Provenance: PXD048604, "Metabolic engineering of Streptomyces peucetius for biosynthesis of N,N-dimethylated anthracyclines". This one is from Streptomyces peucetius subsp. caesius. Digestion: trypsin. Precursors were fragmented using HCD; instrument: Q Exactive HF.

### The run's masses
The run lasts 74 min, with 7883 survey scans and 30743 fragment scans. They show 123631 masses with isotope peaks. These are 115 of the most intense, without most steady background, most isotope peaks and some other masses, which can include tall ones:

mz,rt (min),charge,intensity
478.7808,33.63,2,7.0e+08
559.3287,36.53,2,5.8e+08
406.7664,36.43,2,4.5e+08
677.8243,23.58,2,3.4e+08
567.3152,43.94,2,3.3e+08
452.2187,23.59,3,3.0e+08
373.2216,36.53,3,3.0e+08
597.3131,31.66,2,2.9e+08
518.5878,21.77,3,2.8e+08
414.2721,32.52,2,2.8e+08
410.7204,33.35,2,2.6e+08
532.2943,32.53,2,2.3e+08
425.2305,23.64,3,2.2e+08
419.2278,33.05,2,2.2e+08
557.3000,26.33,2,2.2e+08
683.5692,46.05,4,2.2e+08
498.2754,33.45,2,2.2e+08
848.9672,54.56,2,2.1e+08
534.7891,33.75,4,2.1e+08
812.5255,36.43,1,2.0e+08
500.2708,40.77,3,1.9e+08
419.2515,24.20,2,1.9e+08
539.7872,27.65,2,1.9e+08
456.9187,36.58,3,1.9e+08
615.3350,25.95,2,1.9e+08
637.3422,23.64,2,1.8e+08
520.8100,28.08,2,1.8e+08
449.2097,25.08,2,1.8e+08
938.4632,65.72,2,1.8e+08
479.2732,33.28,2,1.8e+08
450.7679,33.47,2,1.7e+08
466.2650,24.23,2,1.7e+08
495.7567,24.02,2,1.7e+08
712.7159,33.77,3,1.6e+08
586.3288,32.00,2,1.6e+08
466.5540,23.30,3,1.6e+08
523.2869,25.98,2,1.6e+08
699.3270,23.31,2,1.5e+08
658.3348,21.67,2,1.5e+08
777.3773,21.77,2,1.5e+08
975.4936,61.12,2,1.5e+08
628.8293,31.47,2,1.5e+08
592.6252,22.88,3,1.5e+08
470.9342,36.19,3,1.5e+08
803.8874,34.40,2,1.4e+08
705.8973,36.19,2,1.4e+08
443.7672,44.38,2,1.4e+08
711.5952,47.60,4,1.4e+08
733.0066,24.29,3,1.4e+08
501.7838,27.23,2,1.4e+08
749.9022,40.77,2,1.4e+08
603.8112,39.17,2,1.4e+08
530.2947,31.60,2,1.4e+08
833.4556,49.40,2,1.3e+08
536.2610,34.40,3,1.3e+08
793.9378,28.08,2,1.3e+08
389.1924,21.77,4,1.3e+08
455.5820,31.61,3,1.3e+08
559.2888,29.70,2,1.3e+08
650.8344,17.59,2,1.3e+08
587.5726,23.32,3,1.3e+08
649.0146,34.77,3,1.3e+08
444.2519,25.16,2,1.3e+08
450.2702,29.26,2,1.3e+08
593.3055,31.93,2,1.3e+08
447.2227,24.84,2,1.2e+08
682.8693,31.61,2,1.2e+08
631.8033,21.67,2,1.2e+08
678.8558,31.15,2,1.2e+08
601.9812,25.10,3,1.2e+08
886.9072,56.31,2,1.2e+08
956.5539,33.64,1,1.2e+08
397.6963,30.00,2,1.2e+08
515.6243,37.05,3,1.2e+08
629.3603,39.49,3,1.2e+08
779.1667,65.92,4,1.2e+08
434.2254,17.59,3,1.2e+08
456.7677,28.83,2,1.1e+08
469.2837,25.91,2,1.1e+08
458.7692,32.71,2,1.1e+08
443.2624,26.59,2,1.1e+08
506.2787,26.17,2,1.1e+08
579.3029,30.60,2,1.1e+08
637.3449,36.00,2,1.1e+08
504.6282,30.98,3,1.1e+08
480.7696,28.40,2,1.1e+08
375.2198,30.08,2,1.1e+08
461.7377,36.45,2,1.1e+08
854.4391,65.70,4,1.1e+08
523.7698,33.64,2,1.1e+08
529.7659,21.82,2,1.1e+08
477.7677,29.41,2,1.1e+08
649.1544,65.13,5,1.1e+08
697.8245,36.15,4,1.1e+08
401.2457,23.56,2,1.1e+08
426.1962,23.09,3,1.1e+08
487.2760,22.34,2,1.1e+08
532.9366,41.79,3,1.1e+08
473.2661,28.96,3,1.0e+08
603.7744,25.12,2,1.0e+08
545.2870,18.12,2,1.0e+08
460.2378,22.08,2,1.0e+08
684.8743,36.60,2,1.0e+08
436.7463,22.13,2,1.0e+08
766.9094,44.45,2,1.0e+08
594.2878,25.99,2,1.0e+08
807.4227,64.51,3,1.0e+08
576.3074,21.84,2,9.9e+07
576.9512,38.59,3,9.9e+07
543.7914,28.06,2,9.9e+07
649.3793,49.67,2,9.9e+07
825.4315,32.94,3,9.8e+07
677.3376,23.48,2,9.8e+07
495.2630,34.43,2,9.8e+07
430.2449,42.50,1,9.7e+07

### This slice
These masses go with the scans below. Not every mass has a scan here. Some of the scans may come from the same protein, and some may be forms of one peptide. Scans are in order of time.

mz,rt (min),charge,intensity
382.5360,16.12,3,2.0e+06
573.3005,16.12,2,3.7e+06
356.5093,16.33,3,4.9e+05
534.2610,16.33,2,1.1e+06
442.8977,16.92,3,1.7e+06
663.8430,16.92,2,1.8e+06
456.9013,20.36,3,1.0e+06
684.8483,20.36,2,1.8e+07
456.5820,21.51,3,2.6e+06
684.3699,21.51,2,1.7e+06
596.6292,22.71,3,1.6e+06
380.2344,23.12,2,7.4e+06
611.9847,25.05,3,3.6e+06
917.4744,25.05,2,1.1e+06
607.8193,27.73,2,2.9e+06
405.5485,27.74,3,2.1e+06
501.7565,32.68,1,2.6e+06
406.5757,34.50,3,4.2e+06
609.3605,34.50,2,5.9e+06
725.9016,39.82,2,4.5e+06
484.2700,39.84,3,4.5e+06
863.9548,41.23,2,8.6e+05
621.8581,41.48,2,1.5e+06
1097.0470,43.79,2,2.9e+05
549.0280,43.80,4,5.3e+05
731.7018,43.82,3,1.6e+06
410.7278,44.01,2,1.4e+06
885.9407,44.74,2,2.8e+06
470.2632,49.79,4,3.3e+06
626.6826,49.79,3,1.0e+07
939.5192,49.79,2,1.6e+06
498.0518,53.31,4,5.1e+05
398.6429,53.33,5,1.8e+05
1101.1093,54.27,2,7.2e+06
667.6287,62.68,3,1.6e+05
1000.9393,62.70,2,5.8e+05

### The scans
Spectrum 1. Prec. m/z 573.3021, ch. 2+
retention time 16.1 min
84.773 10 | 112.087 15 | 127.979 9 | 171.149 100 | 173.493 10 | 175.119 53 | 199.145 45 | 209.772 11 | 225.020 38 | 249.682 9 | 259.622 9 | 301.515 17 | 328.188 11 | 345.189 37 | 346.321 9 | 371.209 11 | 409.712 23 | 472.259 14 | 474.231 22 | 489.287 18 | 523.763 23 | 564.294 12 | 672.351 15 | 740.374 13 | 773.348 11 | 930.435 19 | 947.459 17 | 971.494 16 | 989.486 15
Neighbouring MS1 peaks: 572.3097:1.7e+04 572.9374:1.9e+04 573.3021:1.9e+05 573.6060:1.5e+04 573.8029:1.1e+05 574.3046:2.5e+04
Proposed peptide: VVEEAETGRR, probability 0.99
Ions assigned:
171.149,a2
175.119,y1
199.145,b2
345.189,y6^2
523.763,y9^2
409.712,y7^2
474.231,y8^2
930.435,y8-NH3
489.287,y4
947.459,y8
971.494,b9
672.351,y6-NH3
112.087,R-NH3 immonium
472.259,y4-NH3
564.294,prec-H2O^2
371.209,y3-NH3
328.188,b3

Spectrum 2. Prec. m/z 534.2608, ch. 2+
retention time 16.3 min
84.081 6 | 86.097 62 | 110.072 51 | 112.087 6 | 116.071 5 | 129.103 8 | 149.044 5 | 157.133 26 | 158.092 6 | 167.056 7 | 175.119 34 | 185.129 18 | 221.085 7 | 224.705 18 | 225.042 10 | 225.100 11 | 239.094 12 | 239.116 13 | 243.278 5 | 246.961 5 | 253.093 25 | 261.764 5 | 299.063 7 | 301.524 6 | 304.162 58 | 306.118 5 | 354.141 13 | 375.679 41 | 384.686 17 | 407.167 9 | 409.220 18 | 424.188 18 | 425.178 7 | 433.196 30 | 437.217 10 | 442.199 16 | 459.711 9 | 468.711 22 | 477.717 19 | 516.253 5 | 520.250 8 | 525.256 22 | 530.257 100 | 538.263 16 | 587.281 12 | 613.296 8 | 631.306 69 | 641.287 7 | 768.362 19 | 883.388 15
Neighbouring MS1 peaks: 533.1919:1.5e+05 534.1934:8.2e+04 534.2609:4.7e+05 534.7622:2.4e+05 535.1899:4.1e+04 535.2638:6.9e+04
Proposed peptide: IADHTPEER, probability 0.99
Ions assigned:
530.257,y4
631.306,y5
86.097,L/I immonium
304.162,y2
110.072,H immonium
375.679,y6-H2O^2
175.119,y1
157.133,a2
253.093,internal DH
468.711,y8-H2O^2
525.256,prec-H2O^2
768.362,y6
477.717,y8^2
185.129,b2
409.220,a4
384.686,y6^2
442.199,y7^2
538.263,b5
883.388,y7
354.141,internal DHT
239.116,internal HT
225.100,internal DH-CO
437.217,b4
613.296,y5-H2O
520.250,b5-H2O
425.178,internal ADHT
158.092,y1-NH3
112.087,R-NH3 immonium

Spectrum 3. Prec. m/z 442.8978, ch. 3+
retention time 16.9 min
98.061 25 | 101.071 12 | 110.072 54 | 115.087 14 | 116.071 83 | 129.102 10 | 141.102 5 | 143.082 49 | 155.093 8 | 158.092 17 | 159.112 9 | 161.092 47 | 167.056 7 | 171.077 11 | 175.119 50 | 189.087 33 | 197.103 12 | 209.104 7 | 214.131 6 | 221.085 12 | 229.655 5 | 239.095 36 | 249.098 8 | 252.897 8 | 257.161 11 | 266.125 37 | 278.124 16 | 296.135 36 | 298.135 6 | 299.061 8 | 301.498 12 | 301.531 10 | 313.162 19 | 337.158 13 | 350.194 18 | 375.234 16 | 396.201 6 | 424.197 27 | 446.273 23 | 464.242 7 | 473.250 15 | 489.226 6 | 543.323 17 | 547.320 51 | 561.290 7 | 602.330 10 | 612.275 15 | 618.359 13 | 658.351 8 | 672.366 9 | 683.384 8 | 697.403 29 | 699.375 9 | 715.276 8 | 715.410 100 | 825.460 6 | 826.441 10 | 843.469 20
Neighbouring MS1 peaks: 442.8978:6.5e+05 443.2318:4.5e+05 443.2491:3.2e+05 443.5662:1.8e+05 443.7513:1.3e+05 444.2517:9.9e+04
Proposed peptide: STSAHQPATATVR, probability 0.99
Ions assigned:
715.410,y7
110.072,H immonium
547.320,y5
175.119,y1
161.092,a2
266.125,internal HQ
296.135,internal SAH
189.087,b2
697.403,y7-H2O
424.197,internal SAHQ
446.273,y4
843.469,y8
158.092,y1-NH3
375.234,y3
278.124,internal SAH-H2O
612.275,b6
618.359,y6
101.071,Q immonium
171.077,b2-H2O
257.161,y2-NH3
826.441,y8-NH3
209.104,internal AH
561.290,y11-NH3^2
825.460,y8-H2O

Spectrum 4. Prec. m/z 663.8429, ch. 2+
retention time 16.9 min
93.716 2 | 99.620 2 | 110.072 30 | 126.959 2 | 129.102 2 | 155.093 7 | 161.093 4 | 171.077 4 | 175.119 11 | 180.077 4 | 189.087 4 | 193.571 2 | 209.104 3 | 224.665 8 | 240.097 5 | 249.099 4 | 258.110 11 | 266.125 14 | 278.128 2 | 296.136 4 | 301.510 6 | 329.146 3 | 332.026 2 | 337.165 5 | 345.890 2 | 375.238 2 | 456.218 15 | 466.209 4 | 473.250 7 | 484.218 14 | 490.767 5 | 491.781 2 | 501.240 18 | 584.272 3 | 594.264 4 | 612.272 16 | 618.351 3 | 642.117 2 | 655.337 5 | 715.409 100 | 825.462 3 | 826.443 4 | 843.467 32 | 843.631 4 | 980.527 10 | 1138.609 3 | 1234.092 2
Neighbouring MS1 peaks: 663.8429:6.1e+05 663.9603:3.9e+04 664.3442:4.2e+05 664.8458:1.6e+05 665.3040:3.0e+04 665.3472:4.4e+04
Same neutral mass as scan 3, at another charge and at about the same time. Recurring here: scan 3's b2, b6, y1, y3, y6, y7 and y8.
Proposed peptide: STSAHQPATATVR, probability 0.99
Ions assigned:
715.409,y7
843.467,y8
110.072,H immonium
612.272,b6
456.218,a5
484.218,b5
266.125,internal HQ
175.119,y1
258.110,b3-H2O
980.527,y9
490.767,y9^2
655.337,prec-NH3^2
337.165,internal AHQ
171.077,b2-H2O
594.264,b6-H2O
826.443,y8-NH3
189.087,b2
161.093,a2
466.209,b5-H2O
296.136,internal SAH
618.351,y6
825.462,y8-H2O
209.104,internal AH
329.146,b4-H2O
1138.609,y11
375.238,y3

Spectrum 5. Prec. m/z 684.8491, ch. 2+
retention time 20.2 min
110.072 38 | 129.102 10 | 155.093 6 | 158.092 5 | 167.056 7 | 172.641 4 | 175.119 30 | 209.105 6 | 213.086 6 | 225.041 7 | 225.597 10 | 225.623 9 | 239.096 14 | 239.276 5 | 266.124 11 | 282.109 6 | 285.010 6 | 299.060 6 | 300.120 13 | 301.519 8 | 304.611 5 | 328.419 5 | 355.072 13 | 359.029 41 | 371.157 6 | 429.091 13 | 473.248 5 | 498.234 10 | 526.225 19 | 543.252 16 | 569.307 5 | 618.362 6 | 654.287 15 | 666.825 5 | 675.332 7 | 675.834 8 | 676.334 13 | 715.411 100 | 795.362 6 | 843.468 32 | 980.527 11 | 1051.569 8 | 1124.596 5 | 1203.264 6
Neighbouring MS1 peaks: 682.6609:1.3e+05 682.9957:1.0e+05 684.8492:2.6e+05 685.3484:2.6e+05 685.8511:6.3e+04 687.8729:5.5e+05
Relative to scan 3, the neutral mass is about 42.01 Da heavier. Recurring here: scan 3's y1, y6, y7 and y8. Shifted by that mass: that scan's b6 to 654.287.
Proposed peptide: [+42.0106]-STSAHQPATATVR, probability 0.99
Ions assigned:
715.411,y7
110.072,H immonium
843.468,y8
175.119,y1
526.225,b5
654.287,b6
676.334,prec-NH3^2
300.120,b3-H2O
266.124,internal HQ
980.527,y9
498.234,a5
675.834,prec-H2O^2
1051.569,y10
371.157,b4-H2O
213.086,b2-H2O
209.105,internal AH
618.362,y6
158.092,y1-NH3

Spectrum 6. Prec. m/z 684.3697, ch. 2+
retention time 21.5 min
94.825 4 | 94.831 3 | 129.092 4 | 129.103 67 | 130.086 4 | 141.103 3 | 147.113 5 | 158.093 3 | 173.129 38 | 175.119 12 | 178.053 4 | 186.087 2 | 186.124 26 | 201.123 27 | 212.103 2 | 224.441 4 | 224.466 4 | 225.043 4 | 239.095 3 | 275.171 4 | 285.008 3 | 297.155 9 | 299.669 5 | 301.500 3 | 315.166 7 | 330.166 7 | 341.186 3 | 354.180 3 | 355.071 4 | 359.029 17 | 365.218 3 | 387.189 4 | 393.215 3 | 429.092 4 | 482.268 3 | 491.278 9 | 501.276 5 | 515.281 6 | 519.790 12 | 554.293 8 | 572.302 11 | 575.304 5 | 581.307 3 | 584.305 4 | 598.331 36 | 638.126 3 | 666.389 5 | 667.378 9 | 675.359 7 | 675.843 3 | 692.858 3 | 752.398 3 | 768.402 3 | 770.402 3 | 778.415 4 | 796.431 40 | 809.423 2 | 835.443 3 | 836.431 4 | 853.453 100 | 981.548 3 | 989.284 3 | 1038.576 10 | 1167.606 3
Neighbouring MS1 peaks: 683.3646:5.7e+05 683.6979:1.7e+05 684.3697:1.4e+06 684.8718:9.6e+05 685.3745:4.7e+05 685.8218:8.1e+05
Proposed peptide: SLEGKGPTPPASAR, probability 0.99
Ions assigned:
853.453,y9
796.431,y8
173.129,a2
598.331,y6
201.123,b2
186.124,internal GK
175.119,y1
519.790,y11^2
572.302,b6
1038.576,y11
297.155,internal EGK-H2O
491.278,y10^2
554.293,b6-H2O
315.166,internal EGK
330.166,b3
675.359,prec-H2O^2
515.281,b5
501.276,y5
575.304,y12-H2O^2
387.189,b4
584.305,y12^2
836.431,y9-NH3
778.415,y8-H2O
341.186,y7-H2O^2
1167.606,y12
581.307,y6-NH3
752.398,b8-H2O
835.443,y9-H2O
770.402,b8
482.268,y10-H2O^2
981.548,y10
393.215,internal PTPP
158.093,y1-NH3

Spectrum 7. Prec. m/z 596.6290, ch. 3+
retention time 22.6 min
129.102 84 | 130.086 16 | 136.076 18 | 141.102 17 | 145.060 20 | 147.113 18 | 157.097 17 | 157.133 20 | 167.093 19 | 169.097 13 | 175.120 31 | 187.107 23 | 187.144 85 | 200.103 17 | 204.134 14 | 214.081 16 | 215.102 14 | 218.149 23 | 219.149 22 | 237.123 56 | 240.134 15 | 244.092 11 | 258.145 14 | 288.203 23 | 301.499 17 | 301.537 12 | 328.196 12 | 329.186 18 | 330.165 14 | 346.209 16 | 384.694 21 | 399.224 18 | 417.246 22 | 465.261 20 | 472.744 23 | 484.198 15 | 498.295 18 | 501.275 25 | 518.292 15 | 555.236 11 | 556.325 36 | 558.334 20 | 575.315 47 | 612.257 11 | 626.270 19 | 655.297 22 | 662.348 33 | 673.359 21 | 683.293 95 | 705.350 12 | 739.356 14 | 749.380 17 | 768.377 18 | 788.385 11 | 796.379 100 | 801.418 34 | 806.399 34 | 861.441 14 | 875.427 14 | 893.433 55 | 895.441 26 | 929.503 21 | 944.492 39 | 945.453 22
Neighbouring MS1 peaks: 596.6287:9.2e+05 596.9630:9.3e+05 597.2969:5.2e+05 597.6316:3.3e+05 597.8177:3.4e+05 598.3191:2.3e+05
Proposed peptide: [+57.0215]-TMGHAGAIVSGSSGTAQAK, probability 0.50 / TMGH[+57.0215]AGAIVSGSSGTAQAK, probability 0.15 / other, probability 0.35
Positional isomers that this scan does not fully resolve.
Ions assigned for the first candidate:
796.379,b8
683.293,b7
129.102,y1-H2O
893.433,y10
575.315,y6
806.399,y9
662.348,y7
895.441,b9
218.149,y2
417.246,y4
655.297,a7
147.113,y1
329.186,y3-NH3
768.377,a8
200.103,internal AGA
749.380,y8
130.086,y1-NH3
346.209,y3
518.292,y5
484.198,b4
875.427,y10-H2O
328.196,y3-H2O
555.236,b5
612.257,b6
788.385,y9-H2O

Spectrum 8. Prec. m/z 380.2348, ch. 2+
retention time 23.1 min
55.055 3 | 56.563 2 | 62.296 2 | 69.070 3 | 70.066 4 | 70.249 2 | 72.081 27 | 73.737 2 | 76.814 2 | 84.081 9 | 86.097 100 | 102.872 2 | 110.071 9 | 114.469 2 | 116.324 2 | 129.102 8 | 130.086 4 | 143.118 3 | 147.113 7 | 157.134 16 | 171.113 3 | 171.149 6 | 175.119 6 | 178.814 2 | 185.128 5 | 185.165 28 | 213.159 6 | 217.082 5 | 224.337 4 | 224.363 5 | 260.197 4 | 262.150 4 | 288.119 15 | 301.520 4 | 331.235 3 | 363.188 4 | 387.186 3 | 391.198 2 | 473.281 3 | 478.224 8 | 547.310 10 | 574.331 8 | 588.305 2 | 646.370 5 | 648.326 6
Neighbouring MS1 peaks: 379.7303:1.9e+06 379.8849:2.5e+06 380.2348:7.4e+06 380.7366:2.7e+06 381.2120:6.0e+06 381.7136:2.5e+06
Proposed peptide: IVSEAIK, probability 0.80 / other, probability 0.20
Ions assigned:
86.097,L/I immonium
185.165,a2
72.081,V immonium
157.134,internal AI-CO
288.119,internal SEA
547.310,y5
84.081,K-NH3 immonium
129.102,y1-H2O
147.113,y1
213.159,b2
185.128,internal AI
217.082,internal SE
646.370,y6
130.086,y1-NH3
260.197,y2
331.235,y3
387.186,internal VSEA

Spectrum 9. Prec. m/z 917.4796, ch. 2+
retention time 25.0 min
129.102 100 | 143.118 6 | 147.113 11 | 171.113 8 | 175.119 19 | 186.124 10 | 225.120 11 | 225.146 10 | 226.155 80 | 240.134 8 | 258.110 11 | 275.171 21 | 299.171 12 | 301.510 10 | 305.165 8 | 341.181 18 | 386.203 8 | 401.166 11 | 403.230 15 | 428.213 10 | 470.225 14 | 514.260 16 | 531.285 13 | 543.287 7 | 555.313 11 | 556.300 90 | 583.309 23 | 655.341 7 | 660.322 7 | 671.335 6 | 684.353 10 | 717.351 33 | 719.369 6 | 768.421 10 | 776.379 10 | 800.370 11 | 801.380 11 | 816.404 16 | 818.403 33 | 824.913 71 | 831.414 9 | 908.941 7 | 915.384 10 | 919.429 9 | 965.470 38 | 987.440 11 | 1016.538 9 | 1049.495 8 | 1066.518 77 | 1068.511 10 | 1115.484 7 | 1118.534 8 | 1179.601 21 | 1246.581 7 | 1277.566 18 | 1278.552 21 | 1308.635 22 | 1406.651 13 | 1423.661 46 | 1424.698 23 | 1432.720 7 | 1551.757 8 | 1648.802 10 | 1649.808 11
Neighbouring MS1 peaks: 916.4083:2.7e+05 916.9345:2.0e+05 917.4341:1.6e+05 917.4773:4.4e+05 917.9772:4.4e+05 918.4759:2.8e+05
Proposed peptide: GKPKDEITFTGEQQGAK, probability 0.90
Ions assigned:
129.102,y1-H2O
226.155,internal KP
1066.518,y10
824.913,y15^2
1423.661,y13
965.470,y9
717.351,y7
818.403,y8
583.309,internal PKDEI
1308.635,y12
275.171,y3
1179.601,y11
341.181,internal PKD
816.404,y15-NH3^2
514.260,y5-NH3
403.230,y4
470.225,internal PKDE
1406.651,y13-NH3
531.285,y5
801.380,y8-NH3
258.110,internal EQ
1649.808,y15 13C
147.113,y1
776.379,y14^2
768.421,b7
186.124,b2
1648.802,y15
684.353,internal PKDEIT
1016.538,b9
386.203,y4-NH3
1551.757,y14
1049.495,y10-NH3
908.941,prec-NH3^2
660.322,y6
655.341,b6

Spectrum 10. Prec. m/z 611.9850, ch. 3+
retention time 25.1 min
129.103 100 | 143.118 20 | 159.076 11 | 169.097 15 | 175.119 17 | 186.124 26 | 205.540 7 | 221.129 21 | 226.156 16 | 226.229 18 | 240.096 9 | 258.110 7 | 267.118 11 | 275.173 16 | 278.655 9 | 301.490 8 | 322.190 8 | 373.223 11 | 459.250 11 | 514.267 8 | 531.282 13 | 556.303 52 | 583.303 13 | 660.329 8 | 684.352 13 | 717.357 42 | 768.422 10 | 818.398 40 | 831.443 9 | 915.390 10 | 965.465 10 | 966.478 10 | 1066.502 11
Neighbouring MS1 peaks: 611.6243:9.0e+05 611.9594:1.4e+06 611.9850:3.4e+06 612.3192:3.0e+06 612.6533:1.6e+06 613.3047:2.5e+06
Same neutral mass as scan 9, in a different charge state and at about the same time. Recurring here: scan 9's b7, y3, y5, y6, y7, y8, y9 and y10.
Proposed peptide: GKPKDEITFTGEQQGAK, probability 0.99
Ions assigned:
129.103,y1-H2O
717.357,y7
818.398,y8
186.124,b2
275.173,y3
169.097,b2-NH3
684.352,internal PKDEIT
583.303,internal PKDEI
531.282,y5
1066.502,y10
768.422,b7
965.465,y9
514.267,y5-NH3
660.329,y6

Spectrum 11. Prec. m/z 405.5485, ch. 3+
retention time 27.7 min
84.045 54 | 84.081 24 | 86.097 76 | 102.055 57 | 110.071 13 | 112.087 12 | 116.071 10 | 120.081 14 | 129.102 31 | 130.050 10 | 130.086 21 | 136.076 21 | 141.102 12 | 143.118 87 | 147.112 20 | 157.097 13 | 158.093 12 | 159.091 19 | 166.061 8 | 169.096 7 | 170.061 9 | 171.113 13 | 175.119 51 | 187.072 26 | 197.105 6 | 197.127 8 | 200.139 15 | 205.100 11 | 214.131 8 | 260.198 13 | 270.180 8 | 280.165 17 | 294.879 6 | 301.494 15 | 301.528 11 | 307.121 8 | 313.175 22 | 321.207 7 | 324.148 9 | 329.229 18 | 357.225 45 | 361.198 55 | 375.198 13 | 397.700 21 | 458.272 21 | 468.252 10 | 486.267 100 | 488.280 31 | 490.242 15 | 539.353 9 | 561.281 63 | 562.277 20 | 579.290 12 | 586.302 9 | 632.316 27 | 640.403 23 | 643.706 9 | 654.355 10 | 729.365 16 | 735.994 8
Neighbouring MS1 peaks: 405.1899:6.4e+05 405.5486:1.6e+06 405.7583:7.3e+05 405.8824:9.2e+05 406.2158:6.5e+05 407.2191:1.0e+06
Proposed peptide: RTVEPAAEWR, probability 0.99
Ions assigned:
486.267,b4
561.281,y4
102.055,E immonium
361.198,y2
84.045,E-H2O immonium
175.119,y1
357.225,b3
632.316,y5
458.272,a4
159.091,W immonium
329.229,a3
729.365,y6
490.242,y3
112.087,R-NH3 immonium
158.093,y1-NH3
468.252,b4-H2O
654.355,b6

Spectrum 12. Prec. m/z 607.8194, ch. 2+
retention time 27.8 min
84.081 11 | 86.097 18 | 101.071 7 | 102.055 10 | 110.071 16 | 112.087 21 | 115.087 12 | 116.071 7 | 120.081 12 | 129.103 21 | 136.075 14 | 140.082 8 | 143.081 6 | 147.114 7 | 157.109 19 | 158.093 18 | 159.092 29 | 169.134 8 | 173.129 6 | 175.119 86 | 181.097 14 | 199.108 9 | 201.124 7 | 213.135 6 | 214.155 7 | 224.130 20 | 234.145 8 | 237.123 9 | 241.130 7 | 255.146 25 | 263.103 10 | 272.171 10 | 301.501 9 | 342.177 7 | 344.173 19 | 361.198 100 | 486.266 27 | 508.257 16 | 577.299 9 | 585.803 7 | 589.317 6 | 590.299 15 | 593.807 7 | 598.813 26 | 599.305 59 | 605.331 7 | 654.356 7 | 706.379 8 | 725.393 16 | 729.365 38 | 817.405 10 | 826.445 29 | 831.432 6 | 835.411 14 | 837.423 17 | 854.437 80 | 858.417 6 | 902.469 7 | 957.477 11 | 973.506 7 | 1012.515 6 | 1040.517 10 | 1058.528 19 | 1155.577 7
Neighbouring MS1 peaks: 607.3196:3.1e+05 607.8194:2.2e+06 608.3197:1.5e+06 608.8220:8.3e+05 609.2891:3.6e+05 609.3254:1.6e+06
The same neutral mass as scan 11, at another charge and at about the same time. The peaks in common include scan 11's b4, b6, y1, y2 and y6.
Proposed peptide: RTVEPAAEWR, probability 0.99
Ions assigned:
361.198,y2
175.119,y1
854.437,b8
599.305,prec-NH3^2
729.365,y6
159.092,W immonium
826.445,a8
486.266,b4
598.813,prec-H2O^2
112.087,R-NH3 immonium
1058.528,y9
157.109,y1-H2O
344.173,y2-NH3
158.093,y1-NH3
725.393,b7
115.087,internal AA-CO
957.477,y8
102.055,E immonium
1040.517,b9
654.356,b6
241.130,b2-NH3
201.124,internal TV
143.081,internal AA
858.417,y7
1012.515,a9
173.129,internal TV-CO

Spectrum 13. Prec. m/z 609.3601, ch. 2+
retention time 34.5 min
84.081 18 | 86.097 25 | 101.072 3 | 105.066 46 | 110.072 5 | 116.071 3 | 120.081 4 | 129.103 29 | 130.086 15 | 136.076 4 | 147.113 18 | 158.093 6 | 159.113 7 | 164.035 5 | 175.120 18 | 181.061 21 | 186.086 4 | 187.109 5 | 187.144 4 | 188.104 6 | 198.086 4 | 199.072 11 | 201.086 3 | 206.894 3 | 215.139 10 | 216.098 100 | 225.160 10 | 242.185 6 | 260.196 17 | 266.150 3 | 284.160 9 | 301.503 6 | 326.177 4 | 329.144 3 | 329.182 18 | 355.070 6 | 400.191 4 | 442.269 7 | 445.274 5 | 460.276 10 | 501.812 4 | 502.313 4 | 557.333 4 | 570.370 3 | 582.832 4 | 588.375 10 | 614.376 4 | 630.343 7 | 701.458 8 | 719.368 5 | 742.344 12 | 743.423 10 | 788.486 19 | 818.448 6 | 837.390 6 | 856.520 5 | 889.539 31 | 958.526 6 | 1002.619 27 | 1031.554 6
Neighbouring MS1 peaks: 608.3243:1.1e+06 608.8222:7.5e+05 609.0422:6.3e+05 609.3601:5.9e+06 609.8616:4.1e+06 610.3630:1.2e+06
Proposed peptide: SQLTSLKAELK, probability 0.99
Ions assigned:
216.098,b2
889.539,y8
129.103,y1-H2O
1002.619,y9
86.097,L/I immonium
788.486,y7
147.113,y1
329.182,b3
84.081,K-NH3 immonium
260.196,y2
130.086,y1-NH3
199.072,b2-NH3
460.276,y4
215.139,internal LT
588.375,y5
701.458,y6
630.343,b6
442.269,y4-H2O
242.185,y2-H2O
188.104,a2
958.526,b9
445.274,y8^2
187.144,internal LT-CO
557.333,y10-NH3^2
502.313,y9^2 13C
501.812,y9^2
198.086,b2-H2O
101.072,Q immonium
201.086,internal AE
570.370,y5-H2O

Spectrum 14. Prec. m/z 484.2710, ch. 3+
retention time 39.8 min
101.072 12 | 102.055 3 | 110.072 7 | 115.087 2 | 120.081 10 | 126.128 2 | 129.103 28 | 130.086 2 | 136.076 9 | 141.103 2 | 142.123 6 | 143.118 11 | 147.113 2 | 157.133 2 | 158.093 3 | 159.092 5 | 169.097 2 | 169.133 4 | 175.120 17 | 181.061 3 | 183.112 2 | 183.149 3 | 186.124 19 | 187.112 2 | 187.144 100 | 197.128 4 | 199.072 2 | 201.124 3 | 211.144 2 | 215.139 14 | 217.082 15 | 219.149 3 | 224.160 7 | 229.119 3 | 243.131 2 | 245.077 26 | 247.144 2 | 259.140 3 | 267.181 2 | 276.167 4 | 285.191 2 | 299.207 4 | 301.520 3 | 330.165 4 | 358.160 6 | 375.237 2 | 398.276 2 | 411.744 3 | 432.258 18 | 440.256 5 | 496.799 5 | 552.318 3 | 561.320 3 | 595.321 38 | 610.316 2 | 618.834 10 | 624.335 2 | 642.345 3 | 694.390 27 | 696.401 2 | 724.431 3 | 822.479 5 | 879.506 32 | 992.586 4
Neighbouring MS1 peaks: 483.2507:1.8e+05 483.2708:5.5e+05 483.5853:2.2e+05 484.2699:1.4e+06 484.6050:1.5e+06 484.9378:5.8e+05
Proposed peptide: TLDEIGKVYGVTR, probability 0.99
Ions assigned:
187.144,a2
595.321,y5
879.506,y8
694.390,y6
245.077,internal DE
186.124,internal GK
432.258,y4
175.120,y1
217.082,internal DE-CO
215.139,b2
618.834,y11^2
136.076,Y immonium
358.160,internal LDE
440.256,y8^2
822.479,y7
496.799,y9^2
276.167,y2
992.586,y9
197.128,b2-H2O
299.207,internal IGK
330.165,b3
201.124,internal VT
259.140,y2-NH3
411.744,y7^2
229.119,internal LD
561.320,y10^2
102.055,E immonium
552.318,y10-H2O^2
158.093,y1-NH3
398.276,internal IGKV
375.237,y3
285.191,internal GKV
610.316,y11-NH3^2
183.112,internal VT-H2O

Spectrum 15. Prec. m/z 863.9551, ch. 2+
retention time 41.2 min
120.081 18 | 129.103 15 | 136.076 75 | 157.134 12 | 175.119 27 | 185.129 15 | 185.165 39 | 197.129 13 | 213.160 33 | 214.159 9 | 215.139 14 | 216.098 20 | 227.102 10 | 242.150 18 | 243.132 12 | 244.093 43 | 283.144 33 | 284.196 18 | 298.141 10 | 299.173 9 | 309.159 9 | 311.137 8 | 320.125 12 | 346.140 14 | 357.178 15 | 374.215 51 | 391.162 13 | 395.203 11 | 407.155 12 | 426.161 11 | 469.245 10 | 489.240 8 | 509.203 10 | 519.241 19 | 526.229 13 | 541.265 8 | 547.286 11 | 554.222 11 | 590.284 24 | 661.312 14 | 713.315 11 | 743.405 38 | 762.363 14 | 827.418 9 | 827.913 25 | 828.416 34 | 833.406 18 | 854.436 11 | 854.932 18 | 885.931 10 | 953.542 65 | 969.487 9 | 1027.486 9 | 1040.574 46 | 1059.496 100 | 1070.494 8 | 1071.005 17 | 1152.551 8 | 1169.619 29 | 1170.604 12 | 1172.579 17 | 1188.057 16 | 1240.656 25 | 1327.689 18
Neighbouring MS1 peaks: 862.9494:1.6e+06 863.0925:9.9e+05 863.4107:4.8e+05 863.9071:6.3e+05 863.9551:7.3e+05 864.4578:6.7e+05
Proposed peptide: ALNTSAESPLPVGEVSR, probability 0.99
Ions assigned:
953.542,y9
1040.574,y10
743.405,y7
1169.619,y11
175.119,y1
1240.656,y12
1327.689,y13
185.129,b2
157.134,a2
547.286,y5
469.245,b5-H2O
299.173,b3
541.265,b6-NH3

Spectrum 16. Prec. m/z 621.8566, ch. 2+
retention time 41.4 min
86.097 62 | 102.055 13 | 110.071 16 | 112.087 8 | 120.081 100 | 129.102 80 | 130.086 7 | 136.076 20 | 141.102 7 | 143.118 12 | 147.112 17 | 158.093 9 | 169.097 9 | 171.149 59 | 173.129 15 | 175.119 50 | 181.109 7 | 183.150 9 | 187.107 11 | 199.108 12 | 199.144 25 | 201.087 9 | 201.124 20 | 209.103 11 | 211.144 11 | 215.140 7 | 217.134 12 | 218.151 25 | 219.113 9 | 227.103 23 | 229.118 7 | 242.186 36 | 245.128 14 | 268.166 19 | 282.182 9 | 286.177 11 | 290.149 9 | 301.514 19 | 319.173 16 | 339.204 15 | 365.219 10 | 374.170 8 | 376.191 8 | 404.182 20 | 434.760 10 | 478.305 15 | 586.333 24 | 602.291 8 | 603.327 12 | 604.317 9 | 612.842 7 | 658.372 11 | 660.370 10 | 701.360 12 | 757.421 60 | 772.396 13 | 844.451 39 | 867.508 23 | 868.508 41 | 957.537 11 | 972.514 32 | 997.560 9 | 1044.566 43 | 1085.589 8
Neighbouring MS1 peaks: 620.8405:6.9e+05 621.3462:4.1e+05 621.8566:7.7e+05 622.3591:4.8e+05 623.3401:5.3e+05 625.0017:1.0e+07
Proposed peptide: VVSLSPAATLER, probability 0.99
Ions assigned:
86.097,L/I immonium
757.421,y7
171.149,a2
175.119,y1
1044.566,y10
844.451,y8
199.144,b2
268.166,b3-H2O
102.055,E immonium
286.177,b3
957.537,y9
660.370,y6
158.093,y1-NH3
112.087,R-NH3 immonium

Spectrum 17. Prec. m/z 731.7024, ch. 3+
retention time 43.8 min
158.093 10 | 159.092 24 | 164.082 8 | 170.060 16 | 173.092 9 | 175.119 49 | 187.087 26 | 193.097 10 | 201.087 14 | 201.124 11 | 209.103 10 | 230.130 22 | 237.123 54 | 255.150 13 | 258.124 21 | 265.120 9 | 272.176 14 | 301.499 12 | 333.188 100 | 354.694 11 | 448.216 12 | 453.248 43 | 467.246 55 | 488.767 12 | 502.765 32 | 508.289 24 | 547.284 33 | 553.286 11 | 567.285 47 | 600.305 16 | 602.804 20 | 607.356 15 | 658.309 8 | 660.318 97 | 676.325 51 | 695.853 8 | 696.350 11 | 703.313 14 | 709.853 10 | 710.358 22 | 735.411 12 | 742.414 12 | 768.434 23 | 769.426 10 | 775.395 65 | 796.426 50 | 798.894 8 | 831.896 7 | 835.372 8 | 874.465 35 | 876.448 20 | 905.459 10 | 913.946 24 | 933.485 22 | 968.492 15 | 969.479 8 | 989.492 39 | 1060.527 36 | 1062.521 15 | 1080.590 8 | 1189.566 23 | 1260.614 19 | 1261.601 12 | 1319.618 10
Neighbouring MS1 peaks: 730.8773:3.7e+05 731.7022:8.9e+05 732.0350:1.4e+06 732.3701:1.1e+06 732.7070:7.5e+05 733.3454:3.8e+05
Proposed peptide: AWWRPVHAEADVVEVDGTR, probability 0.99
Ions assigned:
333.188,y3
660.318,b11^2
775.395,y7
467.246,b7^2
676.325,y6
796.426,b6
175.119,y1
567.285,b9^2
989.492,y9
1060.527,y10
874.465,y8
547.284,y5
502.765,b8^2
159.092,W immonium
1189.566,y11
768.434,a6
933.485,b7
230.130,a2
258.124,b2
602.804,b10^2
1260.614,y12
600.305,b4
968.492,y17^2
201.087,internal AE
448.216,y4
709.853,b12^2
158.093,y1-NH3
1319.618,b11
209.103,internal HA
173.092,internal AE-CO

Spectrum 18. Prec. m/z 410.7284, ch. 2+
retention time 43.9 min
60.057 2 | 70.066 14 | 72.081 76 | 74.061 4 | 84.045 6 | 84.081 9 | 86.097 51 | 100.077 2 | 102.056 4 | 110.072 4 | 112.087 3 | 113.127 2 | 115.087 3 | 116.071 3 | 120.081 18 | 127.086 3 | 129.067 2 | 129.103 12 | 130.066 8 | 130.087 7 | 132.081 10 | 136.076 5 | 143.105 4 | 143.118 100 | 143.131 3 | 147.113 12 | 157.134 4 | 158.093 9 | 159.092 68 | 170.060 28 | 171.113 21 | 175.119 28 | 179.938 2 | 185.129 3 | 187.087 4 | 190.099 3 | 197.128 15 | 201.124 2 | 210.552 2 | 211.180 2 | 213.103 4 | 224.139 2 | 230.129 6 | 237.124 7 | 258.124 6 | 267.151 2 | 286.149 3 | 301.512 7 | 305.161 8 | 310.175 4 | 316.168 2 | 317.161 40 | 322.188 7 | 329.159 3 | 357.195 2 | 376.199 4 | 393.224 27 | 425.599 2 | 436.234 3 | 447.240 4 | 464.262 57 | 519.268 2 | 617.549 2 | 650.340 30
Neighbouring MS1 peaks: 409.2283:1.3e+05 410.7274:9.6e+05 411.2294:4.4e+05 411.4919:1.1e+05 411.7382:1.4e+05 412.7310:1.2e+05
Proposed peptide: AVWAAFR, probability 0.98
Ions assigned:
143.118,a2
72.081,V immonium
159.092,W immonium
464.262,y4
317.161,y5-NH3^2
650.340,y5
175.119,y1
393.224,y3
171.113,b2
120.081,F immonium
158.093,y1-NH3
305.161,y2-NH3
322.188,y2
230.129,internal WA-CO
258.124,internal WA
376.199,y3-NH3
447.240,y4-NH3
329.159,internal WAA
112.087,R-NH3 immonium
357.195,b3

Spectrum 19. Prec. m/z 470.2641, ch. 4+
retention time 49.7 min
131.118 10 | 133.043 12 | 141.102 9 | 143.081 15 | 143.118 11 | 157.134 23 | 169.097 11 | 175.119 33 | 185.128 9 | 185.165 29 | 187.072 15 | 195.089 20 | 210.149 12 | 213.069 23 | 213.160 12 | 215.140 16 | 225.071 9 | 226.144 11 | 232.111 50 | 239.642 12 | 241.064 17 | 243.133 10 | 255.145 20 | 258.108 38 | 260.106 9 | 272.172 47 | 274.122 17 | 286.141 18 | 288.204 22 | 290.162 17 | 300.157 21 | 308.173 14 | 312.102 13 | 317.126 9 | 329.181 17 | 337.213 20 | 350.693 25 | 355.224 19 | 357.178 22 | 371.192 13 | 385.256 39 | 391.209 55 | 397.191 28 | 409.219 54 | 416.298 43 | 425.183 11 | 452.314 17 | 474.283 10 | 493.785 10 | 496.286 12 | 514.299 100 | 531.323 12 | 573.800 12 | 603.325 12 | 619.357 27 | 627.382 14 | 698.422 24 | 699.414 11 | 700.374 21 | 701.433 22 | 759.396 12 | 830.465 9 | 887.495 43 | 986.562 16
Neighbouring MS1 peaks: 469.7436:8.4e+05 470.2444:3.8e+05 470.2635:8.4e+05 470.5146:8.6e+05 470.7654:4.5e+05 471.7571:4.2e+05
Proposed peptide: HGLTPILC[+57.0215]VGEGLDIRK, probability 0.99
Ions assigned:
514.299,y4-NH3
391.209,b4-H2O
409.219,b4
887.495,y8
416.298,y3
619.357,b6
357.178,internal GEGL
701.433,y6
300.157,internal EGL
195.089,b2
286.141,internal VGE
290.162,b3-H2O
986.562,y9
308.173,b3
627.382,y5-NH3
531.323,y4
573.800,y10^2
133.043,C(cam) immonium
493.785,y9^2
830.465,y7
317.126,internal C[+57.0215]VG

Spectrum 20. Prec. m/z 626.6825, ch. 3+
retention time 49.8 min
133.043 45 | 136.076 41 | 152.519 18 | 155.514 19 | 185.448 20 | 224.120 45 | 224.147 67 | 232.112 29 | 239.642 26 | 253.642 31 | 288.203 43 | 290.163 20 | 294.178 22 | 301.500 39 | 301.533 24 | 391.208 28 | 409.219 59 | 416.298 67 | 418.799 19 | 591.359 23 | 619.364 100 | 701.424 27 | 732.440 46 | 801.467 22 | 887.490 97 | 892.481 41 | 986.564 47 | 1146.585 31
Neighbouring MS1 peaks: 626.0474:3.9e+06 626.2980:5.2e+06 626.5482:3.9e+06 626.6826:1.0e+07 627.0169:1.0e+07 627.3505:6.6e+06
The same neutral mass as scan 19, in a different charge state and at about the same time. Shared peaks include scan 19's b4, b6, y3, y6, y8 and y9.
Proposed peptide: HGLTPILC[+57.0215]VGEGLDIRK, probability 0.99
Ions assigned:
619.364,b6
887.490,y8
416.298,y3
409.219,b4
986.564,y9
732.440,b7
133.043,C(cam) immonium
892.481,b8
1146.585,y10
253.642,b5^2
391.208,b4-H2O
701.424,y6
591.359,a6
290.163,b3-H2O

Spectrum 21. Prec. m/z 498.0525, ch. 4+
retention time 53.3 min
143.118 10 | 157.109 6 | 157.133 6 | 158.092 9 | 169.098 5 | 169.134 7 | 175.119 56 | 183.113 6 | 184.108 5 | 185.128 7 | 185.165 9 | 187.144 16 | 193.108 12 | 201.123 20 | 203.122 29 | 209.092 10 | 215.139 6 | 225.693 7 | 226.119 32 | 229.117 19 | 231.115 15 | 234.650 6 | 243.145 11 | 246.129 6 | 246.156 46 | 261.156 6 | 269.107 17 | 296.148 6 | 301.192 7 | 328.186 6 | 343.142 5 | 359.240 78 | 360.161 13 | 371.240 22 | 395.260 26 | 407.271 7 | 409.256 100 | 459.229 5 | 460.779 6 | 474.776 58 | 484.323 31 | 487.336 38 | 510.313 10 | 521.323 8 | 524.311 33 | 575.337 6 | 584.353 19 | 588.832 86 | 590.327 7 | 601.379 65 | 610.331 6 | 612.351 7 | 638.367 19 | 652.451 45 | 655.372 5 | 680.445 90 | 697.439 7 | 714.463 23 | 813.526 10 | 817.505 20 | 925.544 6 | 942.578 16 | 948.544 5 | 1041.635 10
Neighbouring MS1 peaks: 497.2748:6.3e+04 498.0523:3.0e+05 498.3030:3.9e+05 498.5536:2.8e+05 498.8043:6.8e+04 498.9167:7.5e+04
Proposed peptide: TIRIPVHMVEVINKLAR, probability 0.99
Ions assigned:
409.256,b7^2
680.445,b6
588.832,b10^2
359.240,y3
601.379,y5
474.776,b8^2
175.119,y1
246.156,y2
652.451,a6
487.336,y4
524.311,b9^2
484.323,b4
203.122,internal MV-CO
714.463,y6
371.240,b3
201.123,internal VE-CO
817.505,b7
229.117,internal VE
638.367,b11^2
584.353,y5-NH3
269.107,internal HM
942.578,y8
187.144,a2
231.115,internal MV
360.161,internal MVE
243.145,internal NK
1041.635,y9
813.526,y7
158.092,y1-NH3
521.323,y9^2
301.192,y5^2
407.271,y7^2
185.128,internal LA
697.439,y6-NH3
157.133,internal LA-CO
328.186,internal VEV
157.109,y1-H2O
215.139,b2
925.544,y8-NH3
948.544,b8
459.229,internal MVEV
655.372,y11^2

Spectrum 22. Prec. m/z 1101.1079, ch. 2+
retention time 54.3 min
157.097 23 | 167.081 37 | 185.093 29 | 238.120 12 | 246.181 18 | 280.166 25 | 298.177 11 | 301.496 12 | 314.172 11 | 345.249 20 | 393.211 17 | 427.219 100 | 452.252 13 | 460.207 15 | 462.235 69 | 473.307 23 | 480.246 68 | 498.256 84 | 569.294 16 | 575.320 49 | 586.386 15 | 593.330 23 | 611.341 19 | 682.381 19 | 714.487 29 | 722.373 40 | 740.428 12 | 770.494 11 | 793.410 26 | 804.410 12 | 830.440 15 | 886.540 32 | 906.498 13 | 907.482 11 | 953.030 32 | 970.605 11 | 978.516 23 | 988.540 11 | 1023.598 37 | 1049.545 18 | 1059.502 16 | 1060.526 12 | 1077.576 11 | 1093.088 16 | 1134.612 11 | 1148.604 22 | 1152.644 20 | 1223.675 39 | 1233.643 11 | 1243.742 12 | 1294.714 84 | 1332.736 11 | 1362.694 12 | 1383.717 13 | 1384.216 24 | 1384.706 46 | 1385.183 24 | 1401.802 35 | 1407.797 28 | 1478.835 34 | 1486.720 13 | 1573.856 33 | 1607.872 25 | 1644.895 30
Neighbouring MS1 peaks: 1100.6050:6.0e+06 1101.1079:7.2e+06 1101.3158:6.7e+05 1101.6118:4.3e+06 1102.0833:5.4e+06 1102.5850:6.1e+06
Proposed peptide: unidentified
Part of the spectrum fits: KTDDVAGDGTTTATVLAQALVR [z=2] - b4 460.207, y7 770.494, y9 970.605, y12 1243.742, y14 1401.802, y16 1573.856, y17 1644.895

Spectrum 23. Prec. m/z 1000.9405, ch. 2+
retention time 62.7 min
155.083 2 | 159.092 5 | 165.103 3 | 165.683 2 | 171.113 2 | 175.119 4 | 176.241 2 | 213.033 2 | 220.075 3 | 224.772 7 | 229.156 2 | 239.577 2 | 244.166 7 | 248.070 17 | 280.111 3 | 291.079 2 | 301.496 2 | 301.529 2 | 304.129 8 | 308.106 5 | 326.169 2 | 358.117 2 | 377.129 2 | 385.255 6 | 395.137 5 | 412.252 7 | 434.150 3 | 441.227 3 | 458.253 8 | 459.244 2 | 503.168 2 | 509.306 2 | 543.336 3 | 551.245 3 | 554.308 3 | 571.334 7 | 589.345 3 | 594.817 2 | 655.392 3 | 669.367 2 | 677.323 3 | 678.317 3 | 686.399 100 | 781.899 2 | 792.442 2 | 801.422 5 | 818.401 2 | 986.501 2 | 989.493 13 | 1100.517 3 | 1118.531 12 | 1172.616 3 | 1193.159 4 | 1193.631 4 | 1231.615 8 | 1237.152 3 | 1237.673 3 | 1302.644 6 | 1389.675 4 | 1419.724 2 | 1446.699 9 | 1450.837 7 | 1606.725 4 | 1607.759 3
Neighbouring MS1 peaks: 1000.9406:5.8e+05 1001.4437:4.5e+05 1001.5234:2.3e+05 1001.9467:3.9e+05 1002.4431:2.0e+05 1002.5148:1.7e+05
Proposed peptide: SC[+57.0215]FC[+57.0215]GSALEGMDPGFRLP, probability 0.99
Ions assigned:
686.399,y6
248.070,b2
989.493,y9
1118.531,y10
1446.699,y14
458.253,internal PGFR
1231.615,y11
571.334,internal PGFRL
385.255,y3
1302.644,y12
395.137,b3
308.106,internal C[+57.0215]F
801.422,y7
1389.675,y13
1606.725,y15
589.345,y5
551.245,y10-NH3^2
280.111,internal C[+57.0215]F-CO
1100.517,y10-H2O
220.075,a2
377.129,b3-H2O
669.367,y6-NH3
155.083,internal PG
229.156,y2

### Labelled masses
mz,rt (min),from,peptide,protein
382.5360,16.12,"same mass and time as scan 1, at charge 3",VVEEAETGRR,-
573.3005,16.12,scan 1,VVEEAETGRR,-
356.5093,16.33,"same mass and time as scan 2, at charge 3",IADHTPEER,-
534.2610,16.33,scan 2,IADHTPEER,-
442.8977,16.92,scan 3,STSAHQPATATVR,-
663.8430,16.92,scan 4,STSAHQPATATVR,-
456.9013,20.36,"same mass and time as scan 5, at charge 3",[+42.0106]-STSAHQPATATVR,-
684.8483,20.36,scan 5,[+42.0106]-STSAHQPATATVR,-
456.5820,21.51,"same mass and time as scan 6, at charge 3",SLEGKGPTPPASAR,-
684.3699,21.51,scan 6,SLEGKGPTPPASAR,-
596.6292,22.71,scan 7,[+57.0215]-TMGHAGAIVSGSSGTAQAK (uncertain),-
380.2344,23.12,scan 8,IVSEAIK (uncertain),-
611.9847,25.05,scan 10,GKPKDEITFTGEQQGAK,-
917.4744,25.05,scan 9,GKPKDEITFTGEQQGAK,-
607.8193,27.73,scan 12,RTVEPAAEWR,-
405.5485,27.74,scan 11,RTVEPAAEWR,-
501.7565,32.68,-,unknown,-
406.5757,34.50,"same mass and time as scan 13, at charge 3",SQLTSLKAELK,-
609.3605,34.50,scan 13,SQLTSLKAELK,-
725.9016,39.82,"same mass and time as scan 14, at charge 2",TLDEIGKVYGVTR,sigA
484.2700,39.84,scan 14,TLDEIGKVYGVTR,sigA
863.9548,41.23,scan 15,ALNTSAESPLPVGEVSR,xseA
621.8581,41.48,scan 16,VVSLSPAATLER,xseA
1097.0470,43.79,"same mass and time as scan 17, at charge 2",AWWRPVHAEADVVEVDGTR,-
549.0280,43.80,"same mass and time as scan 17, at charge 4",AWWRPVHAEADVVEVDGTR,-
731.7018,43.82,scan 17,AWWRPVHAEADVVEVDGTR,-
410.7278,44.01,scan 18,AVWAAFR,-
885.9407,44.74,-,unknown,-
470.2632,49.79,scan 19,HGLTPILC[+57.0215]VGEGLDIRK,-
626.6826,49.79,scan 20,HGLTPILC[+57.0215]VGEGLDIRK,-
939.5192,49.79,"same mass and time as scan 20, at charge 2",HGLTPILC[+57.0215]VGEGLDIRK,-
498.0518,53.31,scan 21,TIRIPVHMVEVINKLAR,sigA
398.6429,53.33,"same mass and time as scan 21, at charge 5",TIRIPVHMVEVINKLAR,sigA
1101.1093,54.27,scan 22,unknown,-
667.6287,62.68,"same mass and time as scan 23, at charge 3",SC[+57.0215]FC[+57.0215]GSALEGMDPGFRLP,-
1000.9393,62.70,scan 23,SC[+57.0215]FC[+57.0215]GSALEGMDPGFRLP,-

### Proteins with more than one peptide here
- Scans 14 and 21: 2 peptides of RNA polymerase sigma factor SigA (sigA, A0ABY6ID11). These scans cover residues 355-371 and 478-490 of its 518 residues.
- Scans 15 and 16: 2 peptides of Exodeoxyribonuclease 7 large subunit (xseA, A0ABY6IIS8). These scans cover residues 2-18 and 351-362 of its 411 residues.